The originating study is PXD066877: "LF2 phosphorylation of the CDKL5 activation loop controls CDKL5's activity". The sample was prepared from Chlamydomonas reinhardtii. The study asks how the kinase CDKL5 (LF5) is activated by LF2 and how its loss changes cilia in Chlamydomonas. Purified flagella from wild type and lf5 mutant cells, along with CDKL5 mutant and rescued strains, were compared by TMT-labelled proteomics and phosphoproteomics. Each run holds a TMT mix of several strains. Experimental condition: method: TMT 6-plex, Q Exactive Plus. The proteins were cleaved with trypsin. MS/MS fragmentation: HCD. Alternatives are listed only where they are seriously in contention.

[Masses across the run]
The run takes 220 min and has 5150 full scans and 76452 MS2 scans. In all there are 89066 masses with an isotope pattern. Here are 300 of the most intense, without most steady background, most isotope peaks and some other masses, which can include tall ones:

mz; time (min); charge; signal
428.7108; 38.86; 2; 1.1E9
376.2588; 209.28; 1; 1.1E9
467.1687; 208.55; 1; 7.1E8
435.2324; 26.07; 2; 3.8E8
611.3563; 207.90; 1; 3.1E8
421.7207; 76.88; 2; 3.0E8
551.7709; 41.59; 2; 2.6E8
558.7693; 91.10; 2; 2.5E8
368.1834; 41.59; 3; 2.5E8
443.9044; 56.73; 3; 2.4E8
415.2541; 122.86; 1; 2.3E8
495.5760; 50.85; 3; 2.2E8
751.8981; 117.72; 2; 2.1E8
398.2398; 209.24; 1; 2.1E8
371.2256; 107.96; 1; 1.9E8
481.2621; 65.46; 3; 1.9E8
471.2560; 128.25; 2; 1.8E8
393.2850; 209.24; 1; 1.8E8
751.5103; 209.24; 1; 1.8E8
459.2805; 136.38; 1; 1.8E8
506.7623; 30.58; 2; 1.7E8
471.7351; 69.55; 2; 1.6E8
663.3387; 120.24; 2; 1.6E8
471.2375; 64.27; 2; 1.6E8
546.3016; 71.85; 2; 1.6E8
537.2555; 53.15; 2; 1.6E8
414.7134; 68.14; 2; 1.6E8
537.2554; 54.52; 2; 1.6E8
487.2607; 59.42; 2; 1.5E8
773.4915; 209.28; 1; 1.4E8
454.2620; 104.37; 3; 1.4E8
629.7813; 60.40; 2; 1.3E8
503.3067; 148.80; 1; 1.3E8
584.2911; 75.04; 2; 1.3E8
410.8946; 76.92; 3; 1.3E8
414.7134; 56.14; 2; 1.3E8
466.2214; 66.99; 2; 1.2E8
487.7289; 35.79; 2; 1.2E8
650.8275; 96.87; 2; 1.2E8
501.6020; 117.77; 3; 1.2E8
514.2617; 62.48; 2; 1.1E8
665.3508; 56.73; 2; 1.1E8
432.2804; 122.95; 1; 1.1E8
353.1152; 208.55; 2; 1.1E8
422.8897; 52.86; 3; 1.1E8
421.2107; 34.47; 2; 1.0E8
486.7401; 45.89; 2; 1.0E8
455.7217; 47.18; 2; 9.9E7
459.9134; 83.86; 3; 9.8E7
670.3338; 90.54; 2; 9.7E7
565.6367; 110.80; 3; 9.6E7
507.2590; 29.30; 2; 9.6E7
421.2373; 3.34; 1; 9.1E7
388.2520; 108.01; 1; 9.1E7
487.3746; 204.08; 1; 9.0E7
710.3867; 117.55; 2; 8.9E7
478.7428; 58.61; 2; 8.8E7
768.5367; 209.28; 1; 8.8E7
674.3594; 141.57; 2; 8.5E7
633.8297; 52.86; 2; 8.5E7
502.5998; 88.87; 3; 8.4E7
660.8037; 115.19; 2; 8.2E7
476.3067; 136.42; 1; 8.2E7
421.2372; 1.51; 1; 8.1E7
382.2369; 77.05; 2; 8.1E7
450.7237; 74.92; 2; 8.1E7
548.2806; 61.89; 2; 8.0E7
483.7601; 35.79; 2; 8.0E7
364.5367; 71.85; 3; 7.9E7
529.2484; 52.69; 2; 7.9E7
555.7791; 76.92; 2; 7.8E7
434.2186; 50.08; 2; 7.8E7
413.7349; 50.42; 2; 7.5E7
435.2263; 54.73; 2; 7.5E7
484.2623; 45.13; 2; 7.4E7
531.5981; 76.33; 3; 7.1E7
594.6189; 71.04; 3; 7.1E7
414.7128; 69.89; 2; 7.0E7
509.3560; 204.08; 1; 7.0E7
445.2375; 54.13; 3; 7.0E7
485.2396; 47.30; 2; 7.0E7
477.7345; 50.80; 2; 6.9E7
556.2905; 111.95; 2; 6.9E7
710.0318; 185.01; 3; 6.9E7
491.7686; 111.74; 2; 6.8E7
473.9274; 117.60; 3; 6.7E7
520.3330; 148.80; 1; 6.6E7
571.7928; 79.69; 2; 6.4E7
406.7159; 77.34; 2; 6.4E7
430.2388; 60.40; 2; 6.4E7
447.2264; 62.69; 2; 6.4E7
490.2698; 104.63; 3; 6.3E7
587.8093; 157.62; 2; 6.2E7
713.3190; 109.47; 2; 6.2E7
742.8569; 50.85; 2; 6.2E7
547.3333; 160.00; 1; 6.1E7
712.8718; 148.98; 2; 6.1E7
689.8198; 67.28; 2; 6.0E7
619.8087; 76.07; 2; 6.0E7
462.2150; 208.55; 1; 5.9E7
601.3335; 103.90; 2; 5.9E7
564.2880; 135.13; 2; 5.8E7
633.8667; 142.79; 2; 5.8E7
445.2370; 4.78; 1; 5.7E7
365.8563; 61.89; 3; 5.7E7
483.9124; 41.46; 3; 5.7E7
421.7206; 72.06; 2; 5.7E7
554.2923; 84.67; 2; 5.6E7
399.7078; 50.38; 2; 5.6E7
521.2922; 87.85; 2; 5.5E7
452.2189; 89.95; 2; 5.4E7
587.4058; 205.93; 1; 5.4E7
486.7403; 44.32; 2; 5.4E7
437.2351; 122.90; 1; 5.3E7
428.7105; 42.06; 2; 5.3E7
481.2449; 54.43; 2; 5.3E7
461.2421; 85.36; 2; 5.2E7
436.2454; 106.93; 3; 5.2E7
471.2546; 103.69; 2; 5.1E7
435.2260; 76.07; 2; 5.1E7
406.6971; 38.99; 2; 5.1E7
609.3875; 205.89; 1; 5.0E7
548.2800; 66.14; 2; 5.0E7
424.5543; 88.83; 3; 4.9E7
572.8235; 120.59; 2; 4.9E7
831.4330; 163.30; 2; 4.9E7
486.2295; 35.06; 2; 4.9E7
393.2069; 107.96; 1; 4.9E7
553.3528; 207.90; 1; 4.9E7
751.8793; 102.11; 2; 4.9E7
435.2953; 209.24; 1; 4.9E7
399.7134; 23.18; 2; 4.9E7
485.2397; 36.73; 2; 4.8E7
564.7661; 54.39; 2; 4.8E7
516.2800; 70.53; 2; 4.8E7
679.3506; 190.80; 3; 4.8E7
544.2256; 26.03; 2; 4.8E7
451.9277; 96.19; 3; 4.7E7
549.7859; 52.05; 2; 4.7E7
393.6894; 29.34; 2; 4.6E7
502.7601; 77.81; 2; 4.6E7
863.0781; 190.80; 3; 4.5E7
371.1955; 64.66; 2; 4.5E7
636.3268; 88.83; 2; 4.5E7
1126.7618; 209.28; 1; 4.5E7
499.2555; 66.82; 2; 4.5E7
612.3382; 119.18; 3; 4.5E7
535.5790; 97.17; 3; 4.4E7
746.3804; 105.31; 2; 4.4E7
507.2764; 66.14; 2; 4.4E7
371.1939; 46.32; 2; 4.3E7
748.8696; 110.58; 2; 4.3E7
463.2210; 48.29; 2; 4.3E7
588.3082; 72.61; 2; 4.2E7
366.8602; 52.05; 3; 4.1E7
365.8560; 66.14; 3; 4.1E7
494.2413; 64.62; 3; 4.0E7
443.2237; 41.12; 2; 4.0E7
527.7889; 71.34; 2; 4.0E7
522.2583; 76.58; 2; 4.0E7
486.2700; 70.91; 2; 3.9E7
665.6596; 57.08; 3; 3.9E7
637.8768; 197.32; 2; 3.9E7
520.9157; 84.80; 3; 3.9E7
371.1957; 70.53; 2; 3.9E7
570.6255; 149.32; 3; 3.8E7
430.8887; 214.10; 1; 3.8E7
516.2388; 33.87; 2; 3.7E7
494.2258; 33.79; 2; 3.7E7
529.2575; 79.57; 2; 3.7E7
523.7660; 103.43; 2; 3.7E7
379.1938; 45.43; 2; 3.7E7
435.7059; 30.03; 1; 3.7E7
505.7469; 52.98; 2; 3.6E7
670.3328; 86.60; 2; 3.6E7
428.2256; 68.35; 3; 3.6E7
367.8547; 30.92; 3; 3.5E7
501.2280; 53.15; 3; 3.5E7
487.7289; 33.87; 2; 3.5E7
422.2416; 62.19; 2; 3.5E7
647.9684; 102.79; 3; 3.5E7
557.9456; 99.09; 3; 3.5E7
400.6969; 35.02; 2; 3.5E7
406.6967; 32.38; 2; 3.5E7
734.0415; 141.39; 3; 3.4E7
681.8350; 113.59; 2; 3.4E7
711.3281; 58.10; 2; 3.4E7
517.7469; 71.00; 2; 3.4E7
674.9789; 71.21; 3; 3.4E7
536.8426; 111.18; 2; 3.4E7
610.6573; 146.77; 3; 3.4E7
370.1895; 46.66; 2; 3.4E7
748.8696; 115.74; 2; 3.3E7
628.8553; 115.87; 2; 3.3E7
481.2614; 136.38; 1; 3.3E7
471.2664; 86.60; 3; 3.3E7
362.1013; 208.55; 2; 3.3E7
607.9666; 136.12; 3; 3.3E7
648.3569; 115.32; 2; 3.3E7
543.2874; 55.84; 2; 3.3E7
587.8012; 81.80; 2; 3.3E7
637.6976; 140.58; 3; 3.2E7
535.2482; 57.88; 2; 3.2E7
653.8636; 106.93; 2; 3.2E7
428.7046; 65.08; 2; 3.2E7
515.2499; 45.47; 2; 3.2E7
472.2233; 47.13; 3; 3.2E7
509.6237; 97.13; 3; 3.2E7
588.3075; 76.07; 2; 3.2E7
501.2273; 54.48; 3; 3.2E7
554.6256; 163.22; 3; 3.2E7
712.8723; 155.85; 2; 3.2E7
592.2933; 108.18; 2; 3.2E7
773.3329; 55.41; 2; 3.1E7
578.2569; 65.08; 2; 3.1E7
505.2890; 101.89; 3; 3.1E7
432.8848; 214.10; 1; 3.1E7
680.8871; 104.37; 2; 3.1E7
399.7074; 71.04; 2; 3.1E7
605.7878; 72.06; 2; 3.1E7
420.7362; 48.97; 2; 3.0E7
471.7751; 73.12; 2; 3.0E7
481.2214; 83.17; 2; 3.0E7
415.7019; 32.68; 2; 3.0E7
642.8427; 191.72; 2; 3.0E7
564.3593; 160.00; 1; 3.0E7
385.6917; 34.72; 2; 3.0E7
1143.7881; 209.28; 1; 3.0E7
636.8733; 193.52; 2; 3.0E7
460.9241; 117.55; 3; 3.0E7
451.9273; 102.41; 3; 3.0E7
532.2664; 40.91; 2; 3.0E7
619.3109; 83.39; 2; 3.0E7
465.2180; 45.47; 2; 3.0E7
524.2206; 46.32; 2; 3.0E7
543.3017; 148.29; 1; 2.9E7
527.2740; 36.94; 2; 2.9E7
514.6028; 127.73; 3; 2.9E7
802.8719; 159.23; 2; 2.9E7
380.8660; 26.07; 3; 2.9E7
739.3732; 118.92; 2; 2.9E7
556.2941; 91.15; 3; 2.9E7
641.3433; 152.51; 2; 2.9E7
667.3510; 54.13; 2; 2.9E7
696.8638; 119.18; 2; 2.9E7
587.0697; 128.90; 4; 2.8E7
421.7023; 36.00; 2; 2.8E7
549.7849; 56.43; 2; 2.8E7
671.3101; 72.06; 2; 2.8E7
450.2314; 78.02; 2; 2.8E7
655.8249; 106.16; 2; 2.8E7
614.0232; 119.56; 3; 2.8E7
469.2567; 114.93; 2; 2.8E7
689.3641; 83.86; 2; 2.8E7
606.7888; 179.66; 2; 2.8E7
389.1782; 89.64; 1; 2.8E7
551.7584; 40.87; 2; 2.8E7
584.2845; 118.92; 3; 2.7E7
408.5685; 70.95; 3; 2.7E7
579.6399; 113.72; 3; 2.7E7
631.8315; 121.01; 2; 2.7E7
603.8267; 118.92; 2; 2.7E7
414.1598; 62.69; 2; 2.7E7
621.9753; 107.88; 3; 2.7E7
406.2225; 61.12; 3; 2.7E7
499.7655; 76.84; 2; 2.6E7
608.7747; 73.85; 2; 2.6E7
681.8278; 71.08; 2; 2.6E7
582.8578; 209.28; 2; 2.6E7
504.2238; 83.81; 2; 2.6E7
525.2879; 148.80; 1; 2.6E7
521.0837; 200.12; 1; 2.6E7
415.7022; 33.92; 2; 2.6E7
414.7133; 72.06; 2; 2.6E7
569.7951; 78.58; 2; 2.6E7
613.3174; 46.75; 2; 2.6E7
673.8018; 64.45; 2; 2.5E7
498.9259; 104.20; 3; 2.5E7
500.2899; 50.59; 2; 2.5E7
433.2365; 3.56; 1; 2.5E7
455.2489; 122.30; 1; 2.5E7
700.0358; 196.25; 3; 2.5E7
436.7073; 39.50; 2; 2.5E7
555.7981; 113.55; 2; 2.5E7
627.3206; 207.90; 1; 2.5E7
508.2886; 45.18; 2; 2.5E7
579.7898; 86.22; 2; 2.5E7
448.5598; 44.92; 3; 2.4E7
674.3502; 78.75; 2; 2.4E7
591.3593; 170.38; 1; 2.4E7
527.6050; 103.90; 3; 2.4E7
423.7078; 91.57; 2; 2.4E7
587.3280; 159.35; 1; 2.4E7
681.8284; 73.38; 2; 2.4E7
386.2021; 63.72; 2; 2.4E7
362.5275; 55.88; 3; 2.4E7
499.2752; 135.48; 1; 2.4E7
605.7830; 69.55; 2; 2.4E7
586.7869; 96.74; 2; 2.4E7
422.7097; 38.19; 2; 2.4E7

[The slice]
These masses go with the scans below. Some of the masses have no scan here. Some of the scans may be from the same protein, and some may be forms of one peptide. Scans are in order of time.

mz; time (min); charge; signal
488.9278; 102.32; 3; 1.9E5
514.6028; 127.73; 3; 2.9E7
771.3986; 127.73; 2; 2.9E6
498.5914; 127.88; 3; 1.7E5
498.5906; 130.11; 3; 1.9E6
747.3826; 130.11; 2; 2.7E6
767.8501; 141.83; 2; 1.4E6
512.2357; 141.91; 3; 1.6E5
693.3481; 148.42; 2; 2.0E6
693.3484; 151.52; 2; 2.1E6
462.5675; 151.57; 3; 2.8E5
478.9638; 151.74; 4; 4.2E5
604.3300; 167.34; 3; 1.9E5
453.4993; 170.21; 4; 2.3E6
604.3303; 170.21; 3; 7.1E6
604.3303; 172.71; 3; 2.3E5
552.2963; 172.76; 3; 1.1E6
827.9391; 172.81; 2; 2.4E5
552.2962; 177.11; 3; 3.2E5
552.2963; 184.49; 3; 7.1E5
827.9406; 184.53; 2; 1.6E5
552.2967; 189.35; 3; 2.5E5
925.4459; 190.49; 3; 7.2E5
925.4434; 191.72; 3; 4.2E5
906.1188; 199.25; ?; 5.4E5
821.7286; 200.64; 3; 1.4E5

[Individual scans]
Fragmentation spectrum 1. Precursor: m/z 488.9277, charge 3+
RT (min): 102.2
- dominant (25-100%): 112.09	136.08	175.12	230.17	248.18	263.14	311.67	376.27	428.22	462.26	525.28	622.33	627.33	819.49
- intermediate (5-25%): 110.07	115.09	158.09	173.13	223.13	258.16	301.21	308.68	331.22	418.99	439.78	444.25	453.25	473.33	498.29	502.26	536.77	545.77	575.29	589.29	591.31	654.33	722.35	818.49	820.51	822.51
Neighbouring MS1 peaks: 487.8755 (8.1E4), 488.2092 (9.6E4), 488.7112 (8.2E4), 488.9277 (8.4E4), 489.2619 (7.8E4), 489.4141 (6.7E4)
Shortlist: unassigned

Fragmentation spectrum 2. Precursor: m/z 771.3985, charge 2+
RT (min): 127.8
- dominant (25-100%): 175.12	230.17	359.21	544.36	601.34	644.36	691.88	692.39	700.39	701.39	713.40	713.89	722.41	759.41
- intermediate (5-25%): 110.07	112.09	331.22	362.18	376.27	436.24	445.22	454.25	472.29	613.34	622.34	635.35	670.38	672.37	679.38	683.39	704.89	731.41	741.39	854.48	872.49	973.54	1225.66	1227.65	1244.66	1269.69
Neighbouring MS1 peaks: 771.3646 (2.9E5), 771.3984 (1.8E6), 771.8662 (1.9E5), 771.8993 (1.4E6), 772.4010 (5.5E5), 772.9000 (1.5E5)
Shortlist:
1. (tmt)-ELEASLTS(ph)ARR	0.95
Protein: Tektin (CHLREDRAFT_24358, A8J8F6)
Identified fragments:
112.09,imm(R-NH3)
175.12,y1
230.17,intact tag
331.22,y2
359.21,b1
472.29,b2
601.34,b3
635.35,b10-H3PO4^2
672.37,b4
722.41,precursor-H3PO4^2
731.41,a5
741.39,b5-H2O
759.41,b5
854.48,b6-H2O
872.49,b6
973.54,b7
1269.69,b10-H3PO4

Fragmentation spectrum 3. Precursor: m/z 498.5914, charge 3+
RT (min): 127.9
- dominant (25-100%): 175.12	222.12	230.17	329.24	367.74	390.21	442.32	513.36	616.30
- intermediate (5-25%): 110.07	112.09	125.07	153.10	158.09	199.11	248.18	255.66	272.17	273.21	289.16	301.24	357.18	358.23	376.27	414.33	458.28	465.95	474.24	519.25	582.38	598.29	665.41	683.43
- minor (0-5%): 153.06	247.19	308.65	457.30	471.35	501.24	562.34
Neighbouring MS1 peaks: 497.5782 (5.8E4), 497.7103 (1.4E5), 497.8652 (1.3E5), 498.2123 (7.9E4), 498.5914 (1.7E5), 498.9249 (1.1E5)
Shortlist:
1. (tmt)-VLAST(ph)PPEGSAR	0.75
2. (tmt)-VLAS(ph)TPPEGSAR	0.25
Protein: Uncharacterized protein (CHLRE_01g008700v5, A0A2K3E594)
Identified fragments (first sequence):
112.09,imm(R-NH3)
158.09,y1-NH3
175.12,y1
230.17,intact tag
301.24,a1
308.65,y6^2
329.24,b1
357.18,y7^2
390.21,y4
414.33,a2
442.32,b2
501.24,y5-H2O
513.36,b3
519.25,y5
582.38,b4-H2O
598.29,y6-H2O
616.30,y6
683.43,b5-H3PO4

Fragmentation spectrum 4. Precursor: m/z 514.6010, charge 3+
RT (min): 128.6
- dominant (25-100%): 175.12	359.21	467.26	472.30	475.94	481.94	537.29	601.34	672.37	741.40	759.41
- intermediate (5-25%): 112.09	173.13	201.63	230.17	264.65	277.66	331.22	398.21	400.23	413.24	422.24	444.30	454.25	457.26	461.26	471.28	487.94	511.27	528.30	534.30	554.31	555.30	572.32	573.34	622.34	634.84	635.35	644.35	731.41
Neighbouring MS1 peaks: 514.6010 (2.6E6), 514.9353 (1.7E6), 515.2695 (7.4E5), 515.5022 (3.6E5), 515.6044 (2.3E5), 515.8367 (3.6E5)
The same neutral mass as scan 2, at another charge. Shared peaks include scan 2's b1, b2, b3, b4, b5, y1 and y2.
Shortlist:
1. (tmt)-ELEASLTS(ph)ARR	0.90
2. (tmt)-ELEASLT(ph)SARR	0.10
Protein: Tektin (CHLREDRAFT_24358, A8J8F6)
Identified fragments (first sequence):
112.09,imm(R-NH3)
175.12,y1
201.63,y3^2
230.17,intact tag
331.22,y2
359.21,b1
422.24,y8-H3PO4^2
444.30,a2
471.28,y4-H3PO4
472.30,b2
481.94,precursor-H3PO4^3
572.32,y5-H3PO4
573.34,a3
601.34,b3
635.35,b10-H3PO4^2
672.37,b4
731.41,a5
741.40,b5-H2O
759.41,b5

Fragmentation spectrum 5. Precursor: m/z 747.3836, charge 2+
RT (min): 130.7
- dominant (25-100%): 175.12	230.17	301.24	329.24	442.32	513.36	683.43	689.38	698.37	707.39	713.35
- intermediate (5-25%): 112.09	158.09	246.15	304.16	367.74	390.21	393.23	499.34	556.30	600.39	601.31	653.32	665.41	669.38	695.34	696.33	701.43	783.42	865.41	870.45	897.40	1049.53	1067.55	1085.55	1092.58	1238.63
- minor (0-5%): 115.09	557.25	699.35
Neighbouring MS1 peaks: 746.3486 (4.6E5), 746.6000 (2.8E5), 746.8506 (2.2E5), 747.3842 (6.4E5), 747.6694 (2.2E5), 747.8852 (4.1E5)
Shortlist:
1. (tmt)-VLAST(ph)PPEGSAR	0.98
Protein: Uncharacterized protein (CHLRE_01g008700v5, A0A2K3E594)
Identified fragments:
112.09,imm(R-NH3)
158.09,y1-NH3
175.12,y1
230.17,intact tag
246.15,y2
301.24,a1
329.24,b1
390.21,y4
442.32,b2
513.36,b3
600.39,b4
683.43,b5-H3PO4
695.34,y7-H2O
696.33,y7-NH3
713.35,y7
1067.55,y11-H3PO4

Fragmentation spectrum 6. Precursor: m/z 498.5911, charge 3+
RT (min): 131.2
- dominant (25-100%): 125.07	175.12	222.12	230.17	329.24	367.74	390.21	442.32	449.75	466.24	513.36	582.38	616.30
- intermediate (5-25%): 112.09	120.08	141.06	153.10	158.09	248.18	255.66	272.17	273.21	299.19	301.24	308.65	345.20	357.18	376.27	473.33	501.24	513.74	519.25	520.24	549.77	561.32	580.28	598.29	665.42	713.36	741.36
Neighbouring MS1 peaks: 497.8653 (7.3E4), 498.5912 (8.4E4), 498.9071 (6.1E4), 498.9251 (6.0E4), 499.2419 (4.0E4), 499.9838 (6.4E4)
The same neutral mass as scan 5, in a different charge state. The peaks in common include scan 5's b1, b2, b3, y1, y4 and y7.
Shortlist:
1. (tmt)-VLAST(ph)PPEGSAR	0.75
2. (tmt)-VLAS(ph)TPPEGSAR	0.25
Protein: Uncharacterized protein (CHLRE_01g008700v5, A0A2K3E594)
Identified fragments (first sequence):
112.09,imm(R-NH3)
158.09,y1-NH3
175.12,y1
230.17,intact tag
301.24,a1
308.65,y6^2
329.24,b1
357.18,y7^2
390.21,y4
442.32,b2
501.24,y5-H2O
513.36,b3
519.25,y5
582.38,b4-H2O
598.29,y6-H2O
616.30,y6
713.36,y7

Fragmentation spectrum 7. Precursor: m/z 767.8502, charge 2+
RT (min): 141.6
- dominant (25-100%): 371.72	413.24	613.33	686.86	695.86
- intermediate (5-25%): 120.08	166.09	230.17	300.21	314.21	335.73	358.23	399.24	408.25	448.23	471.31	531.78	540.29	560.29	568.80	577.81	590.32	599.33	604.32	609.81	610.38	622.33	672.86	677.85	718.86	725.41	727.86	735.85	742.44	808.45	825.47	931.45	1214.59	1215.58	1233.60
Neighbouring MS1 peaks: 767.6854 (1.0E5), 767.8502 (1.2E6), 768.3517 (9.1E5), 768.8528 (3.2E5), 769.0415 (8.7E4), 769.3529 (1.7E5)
Shortlist:
1. (tmt)-QLRDT(ph)M(ox)GGGGAF	0.90
Protein: Tektin (CHLREDRAFT_24358, A8J8F6)
Identified fragments:
120.08,imm(F)
166.09,y1
230.17,intact tag
358.23,b1
471.31,b2
610.38,b3-NH3
718.86,precursor-H3PO4^2
725.41,b4-NH3
735.85,precursor-CH4SO^2
742.44,b4
825.47,b5-H3PO4

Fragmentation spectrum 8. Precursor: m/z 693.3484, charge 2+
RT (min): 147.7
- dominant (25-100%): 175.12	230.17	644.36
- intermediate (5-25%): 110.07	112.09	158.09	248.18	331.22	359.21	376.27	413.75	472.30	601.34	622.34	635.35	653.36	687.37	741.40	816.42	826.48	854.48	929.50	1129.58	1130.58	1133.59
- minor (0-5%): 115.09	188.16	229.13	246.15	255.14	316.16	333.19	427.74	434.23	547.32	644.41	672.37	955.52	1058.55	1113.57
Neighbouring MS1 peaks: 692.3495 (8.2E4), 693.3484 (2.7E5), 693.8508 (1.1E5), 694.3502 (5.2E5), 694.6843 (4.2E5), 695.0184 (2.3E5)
Against scan 4, the neutral mass is about 156.10 Da lighter. The peaks in common include scan 4's b1, b2, b3, b4 and y1.
Shortlist:
1. (tmt)-ELEAS(ph)LTSAR	0.99
Protein: Tektin (CHLREDRAFT_24358, A8J8F6)
Identified fragments:
112.09,imm(R-NH3)
158.09,y1-NH3
175.12,y1
229.13,y2-NH3
230.17,intact tag
246.15,y2
316.16,y3-NH3
331.22,a1
333.19,y3
359.21,b1
434.23,y4
472.30,b2
547.32,y5
601.34,b3
644.36,precursor-H3PO4^2
672.37,b4
687.37,y7-H3PO4
741.40,b5-H3PO4
816.42,y8-H3PO4
854.48,b6-H3PO4
929.50,y9-H3PO4
955.52,b7-H3PO4

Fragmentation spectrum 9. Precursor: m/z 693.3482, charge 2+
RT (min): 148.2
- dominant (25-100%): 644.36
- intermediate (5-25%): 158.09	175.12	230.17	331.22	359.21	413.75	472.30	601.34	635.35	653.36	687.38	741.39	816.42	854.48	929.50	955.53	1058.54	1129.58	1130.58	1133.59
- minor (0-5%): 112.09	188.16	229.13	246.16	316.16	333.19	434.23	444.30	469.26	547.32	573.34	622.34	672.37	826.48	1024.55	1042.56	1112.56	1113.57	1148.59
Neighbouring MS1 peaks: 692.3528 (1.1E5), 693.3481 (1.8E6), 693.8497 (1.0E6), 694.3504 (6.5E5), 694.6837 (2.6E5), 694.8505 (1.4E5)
Same precursor as scan 8. Recurring here: that scan's b2, b3, b4, y1, y2, y3, y4 and y5.
Shortlist:
1. (tmt)-ELEAS(ph)LTSAR	0.99
Protein: Tektin (CHLREDRAFT_24358, A8J8F6)
Identified fragments:
112.09,imm(R-NH3)
158.09,y1-NH3
175.12,y1
229.13,y2-NH3
230.17,intact tag
246.16,y2
316.16,y3-NH3
331.22,a1
333.19,y3
359.21,b1
434.23,y4
444.30,a2
472.30,b2
547.32,y5
573.34,a3
601.34,b3
644.36,precursor-H3PO4^2
672.37,b4
687.38,y7-H3PO4
741.39,b5-H3PO4
816.42,y8-H3PO4
854.48,b6-H3PO4
929.50,y9-H3PO4
955.53,b7-H3PO4
1042.56,b8-H3PO4

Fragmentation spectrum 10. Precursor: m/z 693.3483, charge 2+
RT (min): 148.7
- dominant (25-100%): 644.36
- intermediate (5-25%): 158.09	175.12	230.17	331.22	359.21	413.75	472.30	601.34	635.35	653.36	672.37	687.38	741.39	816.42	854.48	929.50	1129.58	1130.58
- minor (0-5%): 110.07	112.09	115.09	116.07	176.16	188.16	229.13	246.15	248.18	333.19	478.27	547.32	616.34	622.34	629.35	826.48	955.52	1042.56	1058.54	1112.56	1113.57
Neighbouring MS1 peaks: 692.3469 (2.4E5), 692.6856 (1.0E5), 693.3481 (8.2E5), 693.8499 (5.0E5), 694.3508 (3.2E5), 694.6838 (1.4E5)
The same precursor as scan 8. Shared peaks include scan 8's b1, b2, b3, b4, y1, y2, y3 and y5.
Shortlist:
1. (tmt)-ELEAS(ph)LTSAR	0.98
Protein: Tektin (CHLREDRAFT_24358, A8J8F6)
Identified fragments:
112.09,imm(R-NH3)
158.09,y1-NH3
175.12,y1
229.13,y2-NH3
230.17,intact tag
246.15,y2
331.22,a1
333.19,y3
359.21,b1
472.30,b2
547.32,y5
601.34,b3
616.34,y6-H3PO4
644.36,precursor-H3PO4^2
672.37,b4
687.38,y7-H3PO4
741.39,b5-H3PO4
816.42,y8-H3PO4
854.48,b6-H3PO4
929.50,y9-H3PO4
955.52,b7-H3PO4
1042.56,b8-H3PO4

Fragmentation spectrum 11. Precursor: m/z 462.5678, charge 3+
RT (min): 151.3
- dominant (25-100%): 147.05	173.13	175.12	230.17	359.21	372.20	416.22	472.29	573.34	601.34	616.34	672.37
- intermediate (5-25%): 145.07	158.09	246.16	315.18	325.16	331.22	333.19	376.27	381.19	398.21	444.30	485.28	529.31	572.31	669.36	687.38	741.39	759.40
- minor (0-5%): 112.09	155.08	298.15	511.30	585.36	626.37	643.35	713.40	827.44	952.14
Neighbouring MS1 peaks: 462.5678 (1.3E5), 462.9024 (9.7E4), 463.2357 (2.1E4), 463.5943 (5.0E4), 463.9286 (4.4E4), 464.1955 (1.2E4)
Same neutral mass as scan 9, at another charge, but 3 min later. A modification may sit on another residue here, which would move the fragments between the two sites. The peaks in common include scan 9's b1, b2, b3, b4, y1, y2 and y3.
Shortlist:
1. (tmt)-ELEASLT(ph)SAR	0.80
2. (tmt)-ELEASLTS(ph)AR	0.15
Protein: Tektin (CHLREDRAFT_24358, A8J8F6)
Identified fragments (first sequence):
112.09,imm(R-NH3)
158.09,y1-NH3
175.12,y1
230.17,intact tag
246.16,y2
315.18,y3-H2O
331.22,a1
333.19,y3
359.21,b1
416.22,y4-H3PO4
444.30,a2
472.29,b2
529.31,y5-H3PO4
573.34,a3
601.34,b3
616.34,y6-H3PO4
672.37,b4
687.38,y7-H3PO4
741.39,b5-H2O
759.40,b5

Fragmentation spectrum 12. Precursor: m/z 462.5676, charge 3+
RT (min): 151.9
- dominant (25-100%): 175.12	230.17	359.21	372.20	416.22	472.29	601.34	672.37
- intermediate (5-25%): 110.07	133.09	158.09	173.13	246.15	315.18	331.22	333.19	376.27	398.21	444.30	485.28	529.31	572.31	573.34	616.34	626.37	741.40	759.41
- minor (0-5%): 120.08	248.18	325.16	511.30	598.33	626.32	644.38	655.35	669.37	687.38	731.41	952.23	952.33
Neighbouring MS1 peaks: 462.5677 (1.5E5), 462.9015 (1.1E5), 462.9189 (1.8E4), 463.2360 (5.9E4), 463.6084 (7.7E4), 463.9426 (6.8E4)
Same neutral mass as scan 9, at another charge, but 4 min later. A modification may sit on another residue here, which would move the fragments between the two sites. Shared peaks include scan 9's b1, b2, b3, b4, y1, y2 and y3.
Shortlist:
1. (tmt)-ELEASLT(ph)SAR	0.85
2. (tmt)-ELEASLTS(ph)AR	0.10
Protein: Tektin (CHLREDRAFT_24358, A8J8F6)
Identified fragments (first sequence):
158.09,y1-NH3
175.12,y1
230.17,intact tag
246.15,y2
315.18,y3-H2O
331.22,a1
333.19,y3
359.21,b1
416.22,y4-H3PO4
444.30,a2
472.29,b2
529.31,y5-H3PO4
573.34,a3
601.34,b3
616.34,y6-H3PO4
644.38,a4
672.37,b4
687.38,y7-H3PO4
731.41,a5
741.40,b5-H2O
759.41,b5

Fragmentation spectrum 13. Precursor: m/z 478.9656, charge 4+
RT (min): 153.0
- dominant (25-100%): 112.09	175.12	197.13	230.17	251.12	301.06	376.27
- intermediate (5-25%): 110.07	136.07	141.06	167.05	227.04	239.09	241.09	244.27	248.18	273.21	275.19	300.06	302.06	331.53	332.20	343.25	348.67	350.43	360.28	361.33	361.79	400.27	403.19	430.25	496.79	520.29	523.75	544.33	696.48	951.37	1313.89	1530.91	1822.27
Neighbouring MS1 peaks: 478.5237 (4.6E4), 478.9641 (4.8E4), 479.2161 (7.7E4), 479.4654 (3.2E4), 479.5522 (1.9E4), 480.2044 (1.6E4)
Shortlist: unknown

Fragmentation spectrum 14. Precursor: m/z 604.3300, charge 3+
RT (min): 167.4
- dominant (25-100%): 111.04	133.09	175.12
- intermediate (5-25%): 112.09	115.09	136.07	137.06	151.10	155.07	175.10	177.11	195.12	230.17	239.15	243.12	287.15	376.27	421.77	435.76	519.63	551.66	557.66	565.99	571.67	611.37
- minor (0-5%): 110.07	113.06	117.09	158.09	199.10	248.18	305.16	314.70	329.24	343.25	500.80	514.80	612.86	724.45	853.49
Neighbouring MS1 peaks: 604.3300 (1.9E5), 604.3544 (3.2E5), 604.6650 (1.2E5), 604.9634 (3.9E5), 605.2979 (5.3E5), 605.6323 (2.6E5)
Shortlist:
1. (tmt)-IRELEASLT(ph)SARR	0.60
2. (tmt)-IRELEASLTS(ph)ARR	0.30
3. (tmt)-IRELEAS(ph)LTSARR	0.10
Protein: Tektin (CHLREDRAFT_24358, A8J8F6)
Identified fragments (first sequence):
112.09,imm(R-NH3)
158.09,y1-NH3
175.12,y1
230.17,intact tag
314.70,b3^2
343.25,b1
435.76,b5^2
514.80,b7^2
571.67,precursor-H3PO4^3
611.37,b3-NH3
612.86,b9-H3PO4^2
724.45,b4-NH3
853.49,b5-NH3

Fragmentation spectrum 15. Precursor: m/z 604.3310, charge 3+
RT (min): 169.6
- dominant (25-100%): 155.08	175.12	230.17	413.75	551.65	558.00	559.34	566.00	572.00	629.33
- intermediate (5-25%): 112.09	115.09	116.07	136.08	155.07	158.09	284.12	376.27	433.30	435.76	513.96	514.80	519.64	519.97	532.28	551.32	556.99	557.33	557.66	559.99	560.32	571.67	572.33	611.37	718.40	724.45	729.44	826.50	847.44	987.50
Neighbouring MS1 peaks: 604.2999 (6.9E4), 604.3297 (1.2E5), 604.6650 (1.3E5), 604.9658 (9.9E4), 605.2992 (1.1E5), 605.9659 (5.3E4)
Shortlist:
1. (tmt)-IRELEASLTS(ph)ARR	0.65
2. (tmt)-IRELEASLT(ph)SARR	0.20
Protein: Tektin (CHLREDRAFT_24358, A8J8F6)
Identified fragments (first sequence):
112.09,imm(R-NH3)
158.09,y1-NH3
175.12,y1
230.17,intact tag
435.76,b5^2
514.80,b7^2
571.67,precursor-H3PO4^3
572.33,y5-H3PO4
611.37,b3-NH3
724.45,b4-NH3

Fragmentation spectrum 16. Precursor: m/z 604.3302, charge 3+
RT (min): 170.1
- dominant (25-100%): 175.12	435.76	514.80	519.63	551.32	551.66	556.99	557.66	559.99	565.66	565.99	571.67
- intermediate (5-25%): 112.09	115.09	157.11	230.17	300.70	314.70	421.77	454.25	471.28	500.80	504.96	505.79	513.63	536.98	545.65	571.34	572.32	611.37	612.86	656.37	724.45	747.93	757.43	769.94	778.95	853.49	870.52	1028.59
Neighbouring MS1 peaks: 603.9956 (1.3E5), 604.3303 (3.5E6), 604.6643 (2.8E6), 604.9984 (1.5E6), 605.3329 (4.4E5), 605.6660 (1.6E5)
Shortlist:
1. (tmt)-IRELEASLTS(ph)ARR	0.50
2. (tmt)-IRELEASLT(ph)SARR	0.50
Protein: Tektin (CHLREDRAFT_24358, A8J8F6)
Identified fragments (first sequence):
112.09,imm(R-NH3)
157.11,y1-H2O
175.12,y1
230.17,intact tag
314.70,b3^2
435.76,b5^2
471.28,b6^2
505.79,b7-H2O^2
514.80,b7^2
571.34,b8^2
571.67,precursor-H3PO4^3
572.32,y5-H3PO4
611.37,b3-NH3
612.86,b9-H2O^2
656.37,b10-H3PO4^2
724.45,b4-NH3
769.94,b12-H3PO4^2
853.49,b5-NH3
870.52,b5
1028.59,b7

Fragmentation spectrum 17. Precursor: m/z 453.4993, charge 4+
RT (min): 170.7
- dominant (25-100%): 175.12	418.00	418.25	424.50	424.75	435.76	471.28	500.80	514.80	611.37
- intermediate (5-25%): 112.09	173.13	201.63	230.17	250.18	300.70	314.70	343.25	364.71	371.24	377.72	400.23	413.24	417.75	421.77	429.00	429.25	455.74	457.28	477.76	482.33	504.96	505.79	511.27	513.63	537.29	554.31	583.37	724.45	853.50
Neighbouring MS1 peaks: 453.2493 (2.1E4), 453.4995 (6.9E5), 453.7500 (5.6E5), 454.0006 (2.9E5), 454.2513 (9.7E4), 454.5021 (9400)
Shortlist:
1. (tmt)-IRELEAS(ph)LTSARR	0.55
2. (tmt)-IRELEASLTS(ph)ARR	0.30
3. (tmt)-IRELEASLT(ph)SARR	0.10
Protein: Tektin (CHLREDRAFT_24358, A8J8F6)
Identified fragments (first sequence):
112.09,imm(R-NH3)
175.12,y1
201.63,y3^2
230.17,intact tag
250.18,b2^2
314.70,b3^2
343.25,b1
371.24,b4^2
429.00,precursor-H3PO4^4
429.25,precursor-H3PO4^4 iso1
435.76,b5^2
471.28,b6^2
482.33,b2-NH3
505.79,b7-H3PO4^2
611.37,b3-NH3
724.45,b4-NH3
853.50,b5-NH3

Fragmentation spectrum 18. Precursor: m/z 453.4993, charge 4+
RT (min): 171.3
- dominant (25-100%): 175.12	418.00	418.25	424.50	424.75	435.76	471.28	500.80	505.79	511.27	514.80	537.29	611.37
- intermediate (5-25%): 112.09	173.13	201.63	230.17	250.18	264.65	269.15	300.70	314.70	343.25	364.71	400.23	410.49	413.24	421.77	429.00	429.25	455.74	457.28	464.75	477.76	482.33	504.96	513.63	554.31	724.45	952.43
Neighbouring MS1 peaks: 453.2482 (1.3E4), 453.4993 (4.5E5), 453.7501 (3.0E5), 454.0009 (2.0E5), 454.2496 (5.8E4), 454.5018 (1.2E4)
Shortlist:
1. (tmt)-IRELEAS(ph)LTSARR	0.55
2. (tmt)-IRELEASLTS(ph)ARR	0.30
3. (tmt)-IRELEASLT(ph)SARR	0.10
Protein: Tektin (CHLREDRAFT_24358, A8J8F6)
Identified fragments (first sequence):
112.09,imm(R-NH3)
175.12,y1
201.63,y3^2
230.17,intact tag
250.18,b2^2
314.70,b3^2
343.25,b1
429.00,precursor-H3PO4^4
429.25,precursor-H3PO4^4 iso1
435.76,b5^2
471.28,b6^2
482.33,b2-NH3
505.79,b7-H3PO4^2
611.37,b3-NH3
724.45,b4-NH3

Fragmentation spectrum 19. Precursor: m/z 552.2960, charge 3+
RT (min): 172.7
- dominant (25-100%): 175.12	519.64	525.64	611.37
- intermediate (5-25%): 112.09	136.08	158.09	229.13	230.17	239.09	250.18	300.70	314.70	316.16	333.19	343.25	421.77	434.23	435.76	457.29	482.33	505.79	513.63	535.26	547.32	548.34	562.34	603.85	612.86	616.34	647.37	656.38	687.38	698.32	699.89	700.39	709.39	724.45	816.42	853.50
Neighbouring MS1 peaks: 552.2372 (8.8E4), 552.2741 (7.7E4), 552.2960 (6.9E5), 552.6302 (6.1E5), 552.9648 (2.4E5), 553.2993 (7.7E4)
Compared with scan 8, this peptide measures about 269.18 Da heavier. Recurring here: that scan's y1, y3, y4 and y5.
Shortlist:
1. (tmt)-IRELEAS(ph)LTSAR	0.99
Protein: Tektin (CHLREDRAFT_24358, A8J8F6)
Identified fragments:
112.09,imm(R-NH3)
158.09,y1-NH3
175.12,y1
229.13,y2-NH3
230.17,intact tag
250.18,b2^2
314.70,b3^2
316.16,y3-NH3
333.19,y3
343.25,b1
434.23,y4
435.76,b5^2
482.33,b2-NH3
505.79,b7-H3PO4^2
519.64,precursor-H3PO4^3
547.32,y5
562.34,b8-H3PO4^2
611.37,b3-NH3
612.86,b9-H3PO4^2
616.34,y6-H3PO4
656.38,b10-H3PO4^2
687.38,y7-H3PO4
724.45,b4-NH3
816.42,y8-H3PO4
853.50,b5-NH3

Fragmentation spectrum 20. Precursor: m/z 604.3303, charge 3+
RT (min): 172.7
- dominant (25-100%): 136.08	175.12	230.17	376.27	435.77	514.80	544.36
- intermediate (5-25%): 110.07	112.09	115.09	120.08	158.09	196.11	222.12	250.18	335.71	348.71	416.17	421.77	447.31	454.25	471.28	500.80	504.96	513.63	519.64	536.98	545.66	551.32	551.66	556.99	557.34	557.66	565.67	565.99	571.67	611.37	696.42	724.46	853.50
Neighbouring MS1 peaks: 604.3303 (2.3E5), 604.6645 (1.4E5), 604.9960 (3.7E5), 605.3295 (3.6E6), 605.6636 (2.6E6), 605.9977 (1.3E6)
Relative to scan 19, the neutral mass is about 156.10 Da heavier. Shared peaks include scan 19's b2^2, b5^2 and y1.
Shortlist:
1. (tmt)-IRELEASLTS(ph)ARR	0.55
2. (tmt)-IRELEASLT(ph)SARR	0.25
3. (tmt)-IRELEAS(ph)LTSARR	0.10
Protein: Tektin (CHLREDRAFT_24358, A8J8F6)
Identified fragments (first sequence):
112.09,imm(R-NH3)
158.09,y1-NH3
175.12,y1
230.17,intact tag
250.18,b2^2
435.77,b5^2
471.28,b6^2
514.80,b7^2
571.67,precursor-H3PO4^3
611.37,b3-NH3
724.46,b4-NH3
853.50,b5-NH3

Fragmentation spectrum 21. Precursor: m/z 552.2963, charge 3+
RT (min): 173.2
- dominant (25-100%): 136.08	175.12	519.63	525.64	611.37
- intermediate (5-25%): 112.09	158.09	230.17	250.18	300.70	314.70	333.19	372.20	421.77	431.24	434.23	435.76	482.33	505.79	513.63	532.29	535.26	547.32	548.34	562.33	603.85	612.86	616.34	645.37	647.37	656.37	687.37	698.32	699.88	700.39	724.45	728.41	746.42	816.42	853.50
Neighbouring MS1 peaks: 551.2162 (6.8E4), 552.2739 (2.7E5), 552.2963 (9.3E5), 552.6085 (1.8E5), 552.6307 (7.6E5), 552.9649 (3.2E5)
Same precursor as scan 19. The peaks in common include scan 19's b2^2, b3^2, b5^2, y1, y3, y4 and y5.
Shortlist:
1. (tmt)-IRELEAS(ph)LTSAR	0.99
Protein: Tektin (CHLREDRAFT_24358, A8J8F6)
Identified fragments:
112.09,imm(R-NH3)
158.09,y1-NH3
175.12,y1
230.17,intact tag
250.18,b2^2
314.70,b3^2
333.19,y3
434.23,y4
435.76,b5^2
482.33,b2-NH3
505.79,b7-H3PO4^2
519.63,precursor-H3PO4^3
547.32,y5
562.33,b8-H3PO4^2
611.37,b3-NH3
612.86,b9-H3PO4^2
616.34,y6-H3PO4
656.37,b10-H3PO4^2
687.37,y7-H3PO4
724.45,b4-NH3
816.42,y8-H3PO4
853.50,b5-NH3

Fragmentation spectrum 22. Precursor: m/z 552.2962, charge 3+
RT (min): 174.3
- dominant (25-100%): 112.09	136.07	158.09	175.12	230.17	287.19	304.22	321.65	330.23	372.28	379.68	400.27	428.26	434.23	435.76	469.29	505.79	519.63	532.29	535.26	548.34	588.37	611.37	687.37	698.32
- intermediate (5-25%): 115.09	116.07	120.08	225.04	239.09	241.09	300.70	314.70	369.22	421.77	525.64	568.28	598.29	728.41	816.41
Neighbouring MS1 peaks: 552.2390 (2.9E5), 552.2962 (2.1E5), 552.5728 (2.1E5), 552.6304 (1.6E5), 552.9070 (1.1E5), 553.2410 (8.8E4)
The same precursor as scan 21. Recurring here: that scan's b3^2, b5^2, y1 and y4.
Shortlist:
1. (tmt)-IRELEAS(ph)LTSAR	0.98
Protein: Tektin (CHLREDRAFT_24358, A8J8F6)
Identified fragments:
112.09,imm(R-NH3)
158.09,y1-NH3
175.12,y1
230.17,intact tag
314.70,b3^2
434.23,y4
435.76,b5^2
505.79,b7-H3PO4^2
519.63,precursor-H3PO4^3
611.37,b3-NH3
687.37,y7-H3PO4
816.41,y8-H3PO4

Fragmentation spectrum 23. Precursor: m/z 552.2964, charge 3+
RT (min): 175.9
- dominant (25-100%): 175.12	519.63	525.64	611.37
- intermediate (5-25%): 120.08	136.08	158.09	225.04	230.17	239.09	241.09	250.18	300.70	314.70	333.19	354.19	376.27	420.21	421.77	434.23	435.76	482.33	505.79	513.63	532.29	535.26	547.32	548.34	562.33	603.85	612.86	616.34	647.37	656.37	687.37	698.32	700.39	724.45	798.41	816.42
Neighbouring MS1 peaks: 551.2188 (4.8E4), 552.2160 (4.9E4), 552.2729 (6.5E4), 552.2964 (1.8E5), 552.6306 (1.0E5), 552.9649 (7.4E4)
The same precursor as scan 21, but 3 min later. The peaks in common include that scan's b2^2, b3^2, b5^2, y1, y3, y4 and y5.
Shortlist:
1. (tmt)-IRELEAS(ph)LTSAR	0.99
Protein: Tektin (CHLREDRAFT_24358, A8J8F6)
Identified fragments:
158.09,y1-NH3
175.12,y1
230.17,intact tag
250.18,b2^2
314.70,b3^2
333.19,y3
434.23,y4
435.76,b5^2
482.33,b2-NH3
505.79,b7-H3PO4^2
519.63,precursor-H3PO4^3
547.32,y5
562.33,b8-H3PO4^2
611.37,b3-NH3
612.86,b9-H3PO4^2
616.34,y6-H3PO4
656.37,b10-H3PO4^2
687.37,y7-H3PO4
724.45,b4-NH3
816.42,y8-H3PO4

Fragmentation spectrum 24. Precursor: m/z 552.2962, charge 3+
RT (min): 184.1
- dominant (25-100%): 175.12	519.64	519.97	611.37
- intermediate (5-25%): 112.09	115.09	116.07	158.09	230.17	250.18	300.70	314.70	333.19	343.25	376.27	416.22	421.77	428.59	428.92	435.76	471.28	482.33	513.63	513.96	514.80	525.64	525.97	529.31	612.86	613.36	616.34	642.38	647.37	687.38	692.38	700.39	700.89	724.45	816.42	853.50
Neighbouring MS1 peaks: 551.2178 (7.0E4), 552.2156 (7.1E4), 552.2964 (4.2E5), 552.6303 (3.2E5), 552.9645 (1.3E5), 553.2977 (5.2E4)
The same precursor as scan 22, but 10 min later. A modification may sit on another residue here, which would move the fragments between the two sites. Recurring here: that scan's b3^2, b5^2 and y1.
Shortlist:
1. (tmt)-IRELEASLT(ph)SAR	0.99
Protein: Tektin (CHLREDRAFT_24358, A8J8F6)
Identified fragments:
112.09,imm(R-NH3)
158.09,y1-NH3
175.12,y1
230.17,intact tag
250.18,b2^2
314.70,b3^2
333.19,y3
343.25,b1
416.22,y4-H3PO4
435.76,b5^2
471.28,b6^2
482.33,b2-NH3
514.80,b7^2
519.64,precursor-H3PO4^3
519.97,precursor-H3PO4^3 iso1
529.31,y5-H3PO4
611.37,b3-NH3
612.86,b9-H3PO4^2
613.36,b9-H3PO4^2 iso1
616.34,y6-H3PO4
687.38,y7-H3PO4
724.45,b4-NH3
816.42,y8-H3PO4
853.50,b5-NH3

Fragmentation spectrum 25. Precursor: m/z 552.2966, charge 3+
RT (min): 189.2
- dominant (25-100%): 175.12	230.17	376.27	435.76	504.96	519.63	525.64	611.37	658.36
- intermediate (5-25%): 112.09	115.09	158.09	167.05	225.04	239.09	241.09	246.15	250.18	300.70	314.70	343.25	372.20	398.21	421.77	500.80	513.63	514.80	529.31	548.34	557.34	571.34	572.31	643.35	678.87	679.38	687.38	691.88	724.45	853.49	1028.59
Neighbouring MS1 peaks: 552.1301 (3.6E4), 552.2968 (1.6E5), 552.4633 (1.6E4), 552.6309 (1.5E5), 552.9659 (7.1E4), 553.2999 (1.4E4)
The same precursor as scan 23, but 13 min later. A modification may sit on another residue here, which would move the fragments between the two sites. Shared peaks include scan 23's b2^2, b3^2, b5^2 and y1.
Shortlist:
1. (tmt)-IRELEASLT(ph)SAR	0.70
2. (tmt)-IRELEASLTS(ph)AR	0.25
Protein: Tektin (CHLREDRAFT_24358, A8J8F6)
Identified fragments (first sequence):
112.09,imm(R-NH3)
158.09,y1-NH3
175.12,y1
230.17,intact tag
246.15,y2
250.18,b2^2
314.70,b3^2
343.25,b1
435.76,b5^2
514.80,b7^2
519.63,precursor-H3PO4^3
571.34,b8^2
611.37,b3-NH3
687.38,y7-H3PO4
724.45,b4-NH3
853.49,b5-NH3
1028.59,b7

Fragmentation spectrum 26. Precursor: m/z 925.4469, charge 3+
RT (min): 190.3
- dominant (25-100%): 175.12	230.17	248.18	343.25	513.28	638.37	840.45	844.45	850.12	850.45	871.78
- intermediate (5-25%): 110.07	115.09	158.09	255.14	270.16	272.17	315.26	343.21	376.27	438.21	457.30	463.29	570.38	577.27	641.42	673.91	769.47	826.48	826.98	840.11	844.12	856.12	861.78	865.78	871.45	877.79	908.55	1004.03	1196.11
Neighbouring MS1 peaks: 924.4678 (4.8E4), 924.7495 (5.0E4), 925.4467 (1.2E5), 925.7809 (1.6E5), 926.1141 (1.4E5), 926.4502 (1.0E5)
Shortlist:
1. (tmt)-INLAQRPPSS(ph)VASFAM(ox)SDM(ox)SAPR	0.60
2. (tmt)-INLAQRPPS(ph)SVASFAM(ox)SDM(ox)SAPR	0.25
3. (tmt)-INLAQRPPSSVASFAM(ox)S(ph)DM(ox)SAPR	0.10
4. (tmt)-INLAQRPPSSVAS(ph)FAM(ox)SDM(ox)SAPR	0.05
Protein: Tektin (CHLREDRAFT_24358, A8J8F6)
Identified fragments (first sequence):
158.09,y1-NH3
175.12,y1
230.17,intact tag
255.14,y2-NH3
272.17,y2
315.26,a1
343.21,y3
343.25,b1
457.30,b2
463.29,b6^2
513.28,y5-CH4SO
570.38,b3
577.27,y5
638.37,b10-H3PO4^2
641.42,b4
769.47,b5
908.55,b6-NH3

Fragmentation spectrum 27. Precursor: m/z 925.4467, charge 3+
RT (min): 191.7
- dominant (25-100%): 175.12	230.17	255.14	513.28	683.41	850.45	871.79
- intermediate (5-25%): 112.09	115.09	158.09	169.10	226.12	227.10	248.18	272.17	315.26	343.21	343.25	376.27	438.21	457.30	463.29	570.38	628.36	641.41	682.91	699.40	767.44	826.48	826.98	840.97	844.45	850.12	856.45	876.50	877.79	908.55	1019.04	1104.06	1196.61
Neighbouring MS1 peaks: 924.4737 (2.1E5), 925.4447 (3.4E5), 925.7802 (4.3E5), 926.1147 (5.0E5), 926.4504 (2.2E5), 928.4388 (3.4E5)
Shortlist:
1. (tmt)-INLAQRPPSSVASFAM(ox)SDM(ox)S(ph)APR	0.30
2. (tmt)-INLAQRPPSSVASFAM(ox)S(ph)DM(ox)SAPR	0.25
3. (tmt)-INLAQRPPSSVAS(ph)FAM(ox)SDM(ox)SAPR	0.20
4. (tmt)-INLAQRPPSS(ph)VASFAM(ox)SDM(ox)SAPR	0.10
Protein: Tektin (CHLREDRAFT_24358, A8J8F6)
Identified fragments (first sequence):
112.09,imm(R-NH3)
158.09,y1-NH3
175.12,y1
230.17,intact tag
255.14,y2-NH3
272.17,y2
315.26,a1
343.21,y3
343.25,b1
457.30,b2
463.29,b6^2
570.38,b3
641.41,b4
908.55,b6-NH3

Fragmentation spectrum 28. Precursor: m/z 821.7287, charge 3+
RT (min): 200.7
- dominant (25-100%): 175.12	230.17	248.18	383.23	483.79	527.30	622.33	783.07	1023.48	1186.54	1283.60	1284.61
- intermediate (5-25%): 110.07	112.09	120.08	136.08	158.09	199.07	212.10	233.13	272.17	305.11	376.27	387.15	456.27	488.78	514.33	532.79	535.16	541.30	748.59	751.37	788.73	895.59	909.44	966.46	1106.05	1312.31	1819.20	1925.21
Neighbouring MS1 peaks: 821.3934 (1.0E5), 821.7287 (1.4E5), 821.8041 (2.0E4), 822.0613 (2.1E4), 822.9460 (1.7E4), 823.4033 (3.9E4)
Shortlist: no reliable match

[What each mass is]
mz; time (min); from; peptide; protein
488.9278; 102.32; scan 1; unknown; -
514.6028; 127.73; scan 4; (tmt)-ELEASLTS(ph)ARR (site uncertain); CHLREDRAFT_24358
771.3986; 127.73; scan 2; (tmt)-ELEASLTS(ph)ARR; CHLREDRAFT_24358
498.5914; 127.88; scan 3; (tmt)-VLAST(ph)PPEGSAR (site uncertain); Uncharacterized protein (A0A2K3E594)
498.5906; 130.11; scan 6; (tmt)-VLAST(ph)PPEGSAR (site uncertain); Uncharacterized protein (A0A2K3E594)
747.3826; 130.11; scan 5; (tmt)-VLAST(ph)PPEGSAR; Uncharacterized protein (A0A2K3E594)
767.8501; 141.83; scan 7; (tmt)-QLRDT(ph)M(ox)GGGGAF; CHLREDRAFT_24358
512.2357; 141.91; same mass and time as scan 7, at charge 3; (tmt)-QLRDT(ph)M(ox)GGGGAF; CHLREDRAFT_24358
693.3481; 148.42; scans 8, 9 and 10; (tmt)-ELEAS(ph)LTSAR; CHLREDRAFT_24358
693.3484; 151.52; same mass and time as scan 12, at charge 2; (tmt)-ELEASLT(ph)SAR (site uncertain); CHLREDRAFT_24358
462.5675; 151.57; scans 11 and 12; (tmt)-ELEASLT(ph)SAR (site uncertain); CHLREDRAFT_24358
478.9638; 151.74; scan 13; unknown; -
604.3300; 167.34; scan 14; (tmt)-IRELEASLT(ph)SARR (site uncertain); CHLREDRAFT_24358
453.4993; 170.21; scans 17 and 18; (tmt)-IRELEAS(ph)LTSARR (site uncertain); CHLREDRAFT_24358
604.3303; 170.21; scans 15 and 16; (tmt)-IRELEASLTS(ph)ARR (site uncertain); CHLREDRAFT_24358
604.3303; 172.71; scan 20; (tmt)-IRELEASLTS(ph)ARR (site uncertain); CHLREDRAFT_24358
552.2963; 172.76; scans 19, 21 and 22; (tmt)-IRELEAS(ph)LTSAR; CHLREDRAFT_24358
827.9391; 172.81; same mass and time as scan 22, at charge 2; (tmt)-IRELEAS(ph)LTSAR; CHLREDRAFT_24358
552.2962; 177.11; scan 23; (tmt)-IRELEAS(ph)LTSAR; CHLREDRAFT_24358
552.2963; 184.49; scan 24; (tmt)-IRELEASLT(ph)SAR; CHLREDRAFT_24358
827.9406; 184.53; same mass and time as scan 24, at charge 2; (tmt)-IRELEASLT(ph)SAR; CHLREDRAFT_24358
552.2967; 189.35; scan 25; (tmt)-IRELEASLT(ph)SAR (site uncertain); CHLREDRAFT_24358
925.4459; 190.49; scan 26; (tmt)-INLAQRPPSS(ph)VASFAM(ox)SDM(ox)SAPR (site uncertain); CHLREDRAFT_24358
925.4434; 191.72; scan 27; (tmt)-INLAQRPPSSVASFAM(ox)SDM(ox)S(ph)APR (site uncertain); CHLREDRAFT_24358
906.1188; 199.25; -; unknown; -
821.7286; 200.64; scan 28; unknown; -

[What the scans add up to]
- Scans 2, 4, 7, 8, 9, 10, 11, 12, 14, 15, 16, 17, 18, 19, 20, 21, 22, 23, 24, 25, 26 and 27: 6 peptides of Tektin (CHLREDRAFT_24358, A8J8F6). These scans cover residues 419-441, 448-460 and 471-482 of its 482 residues.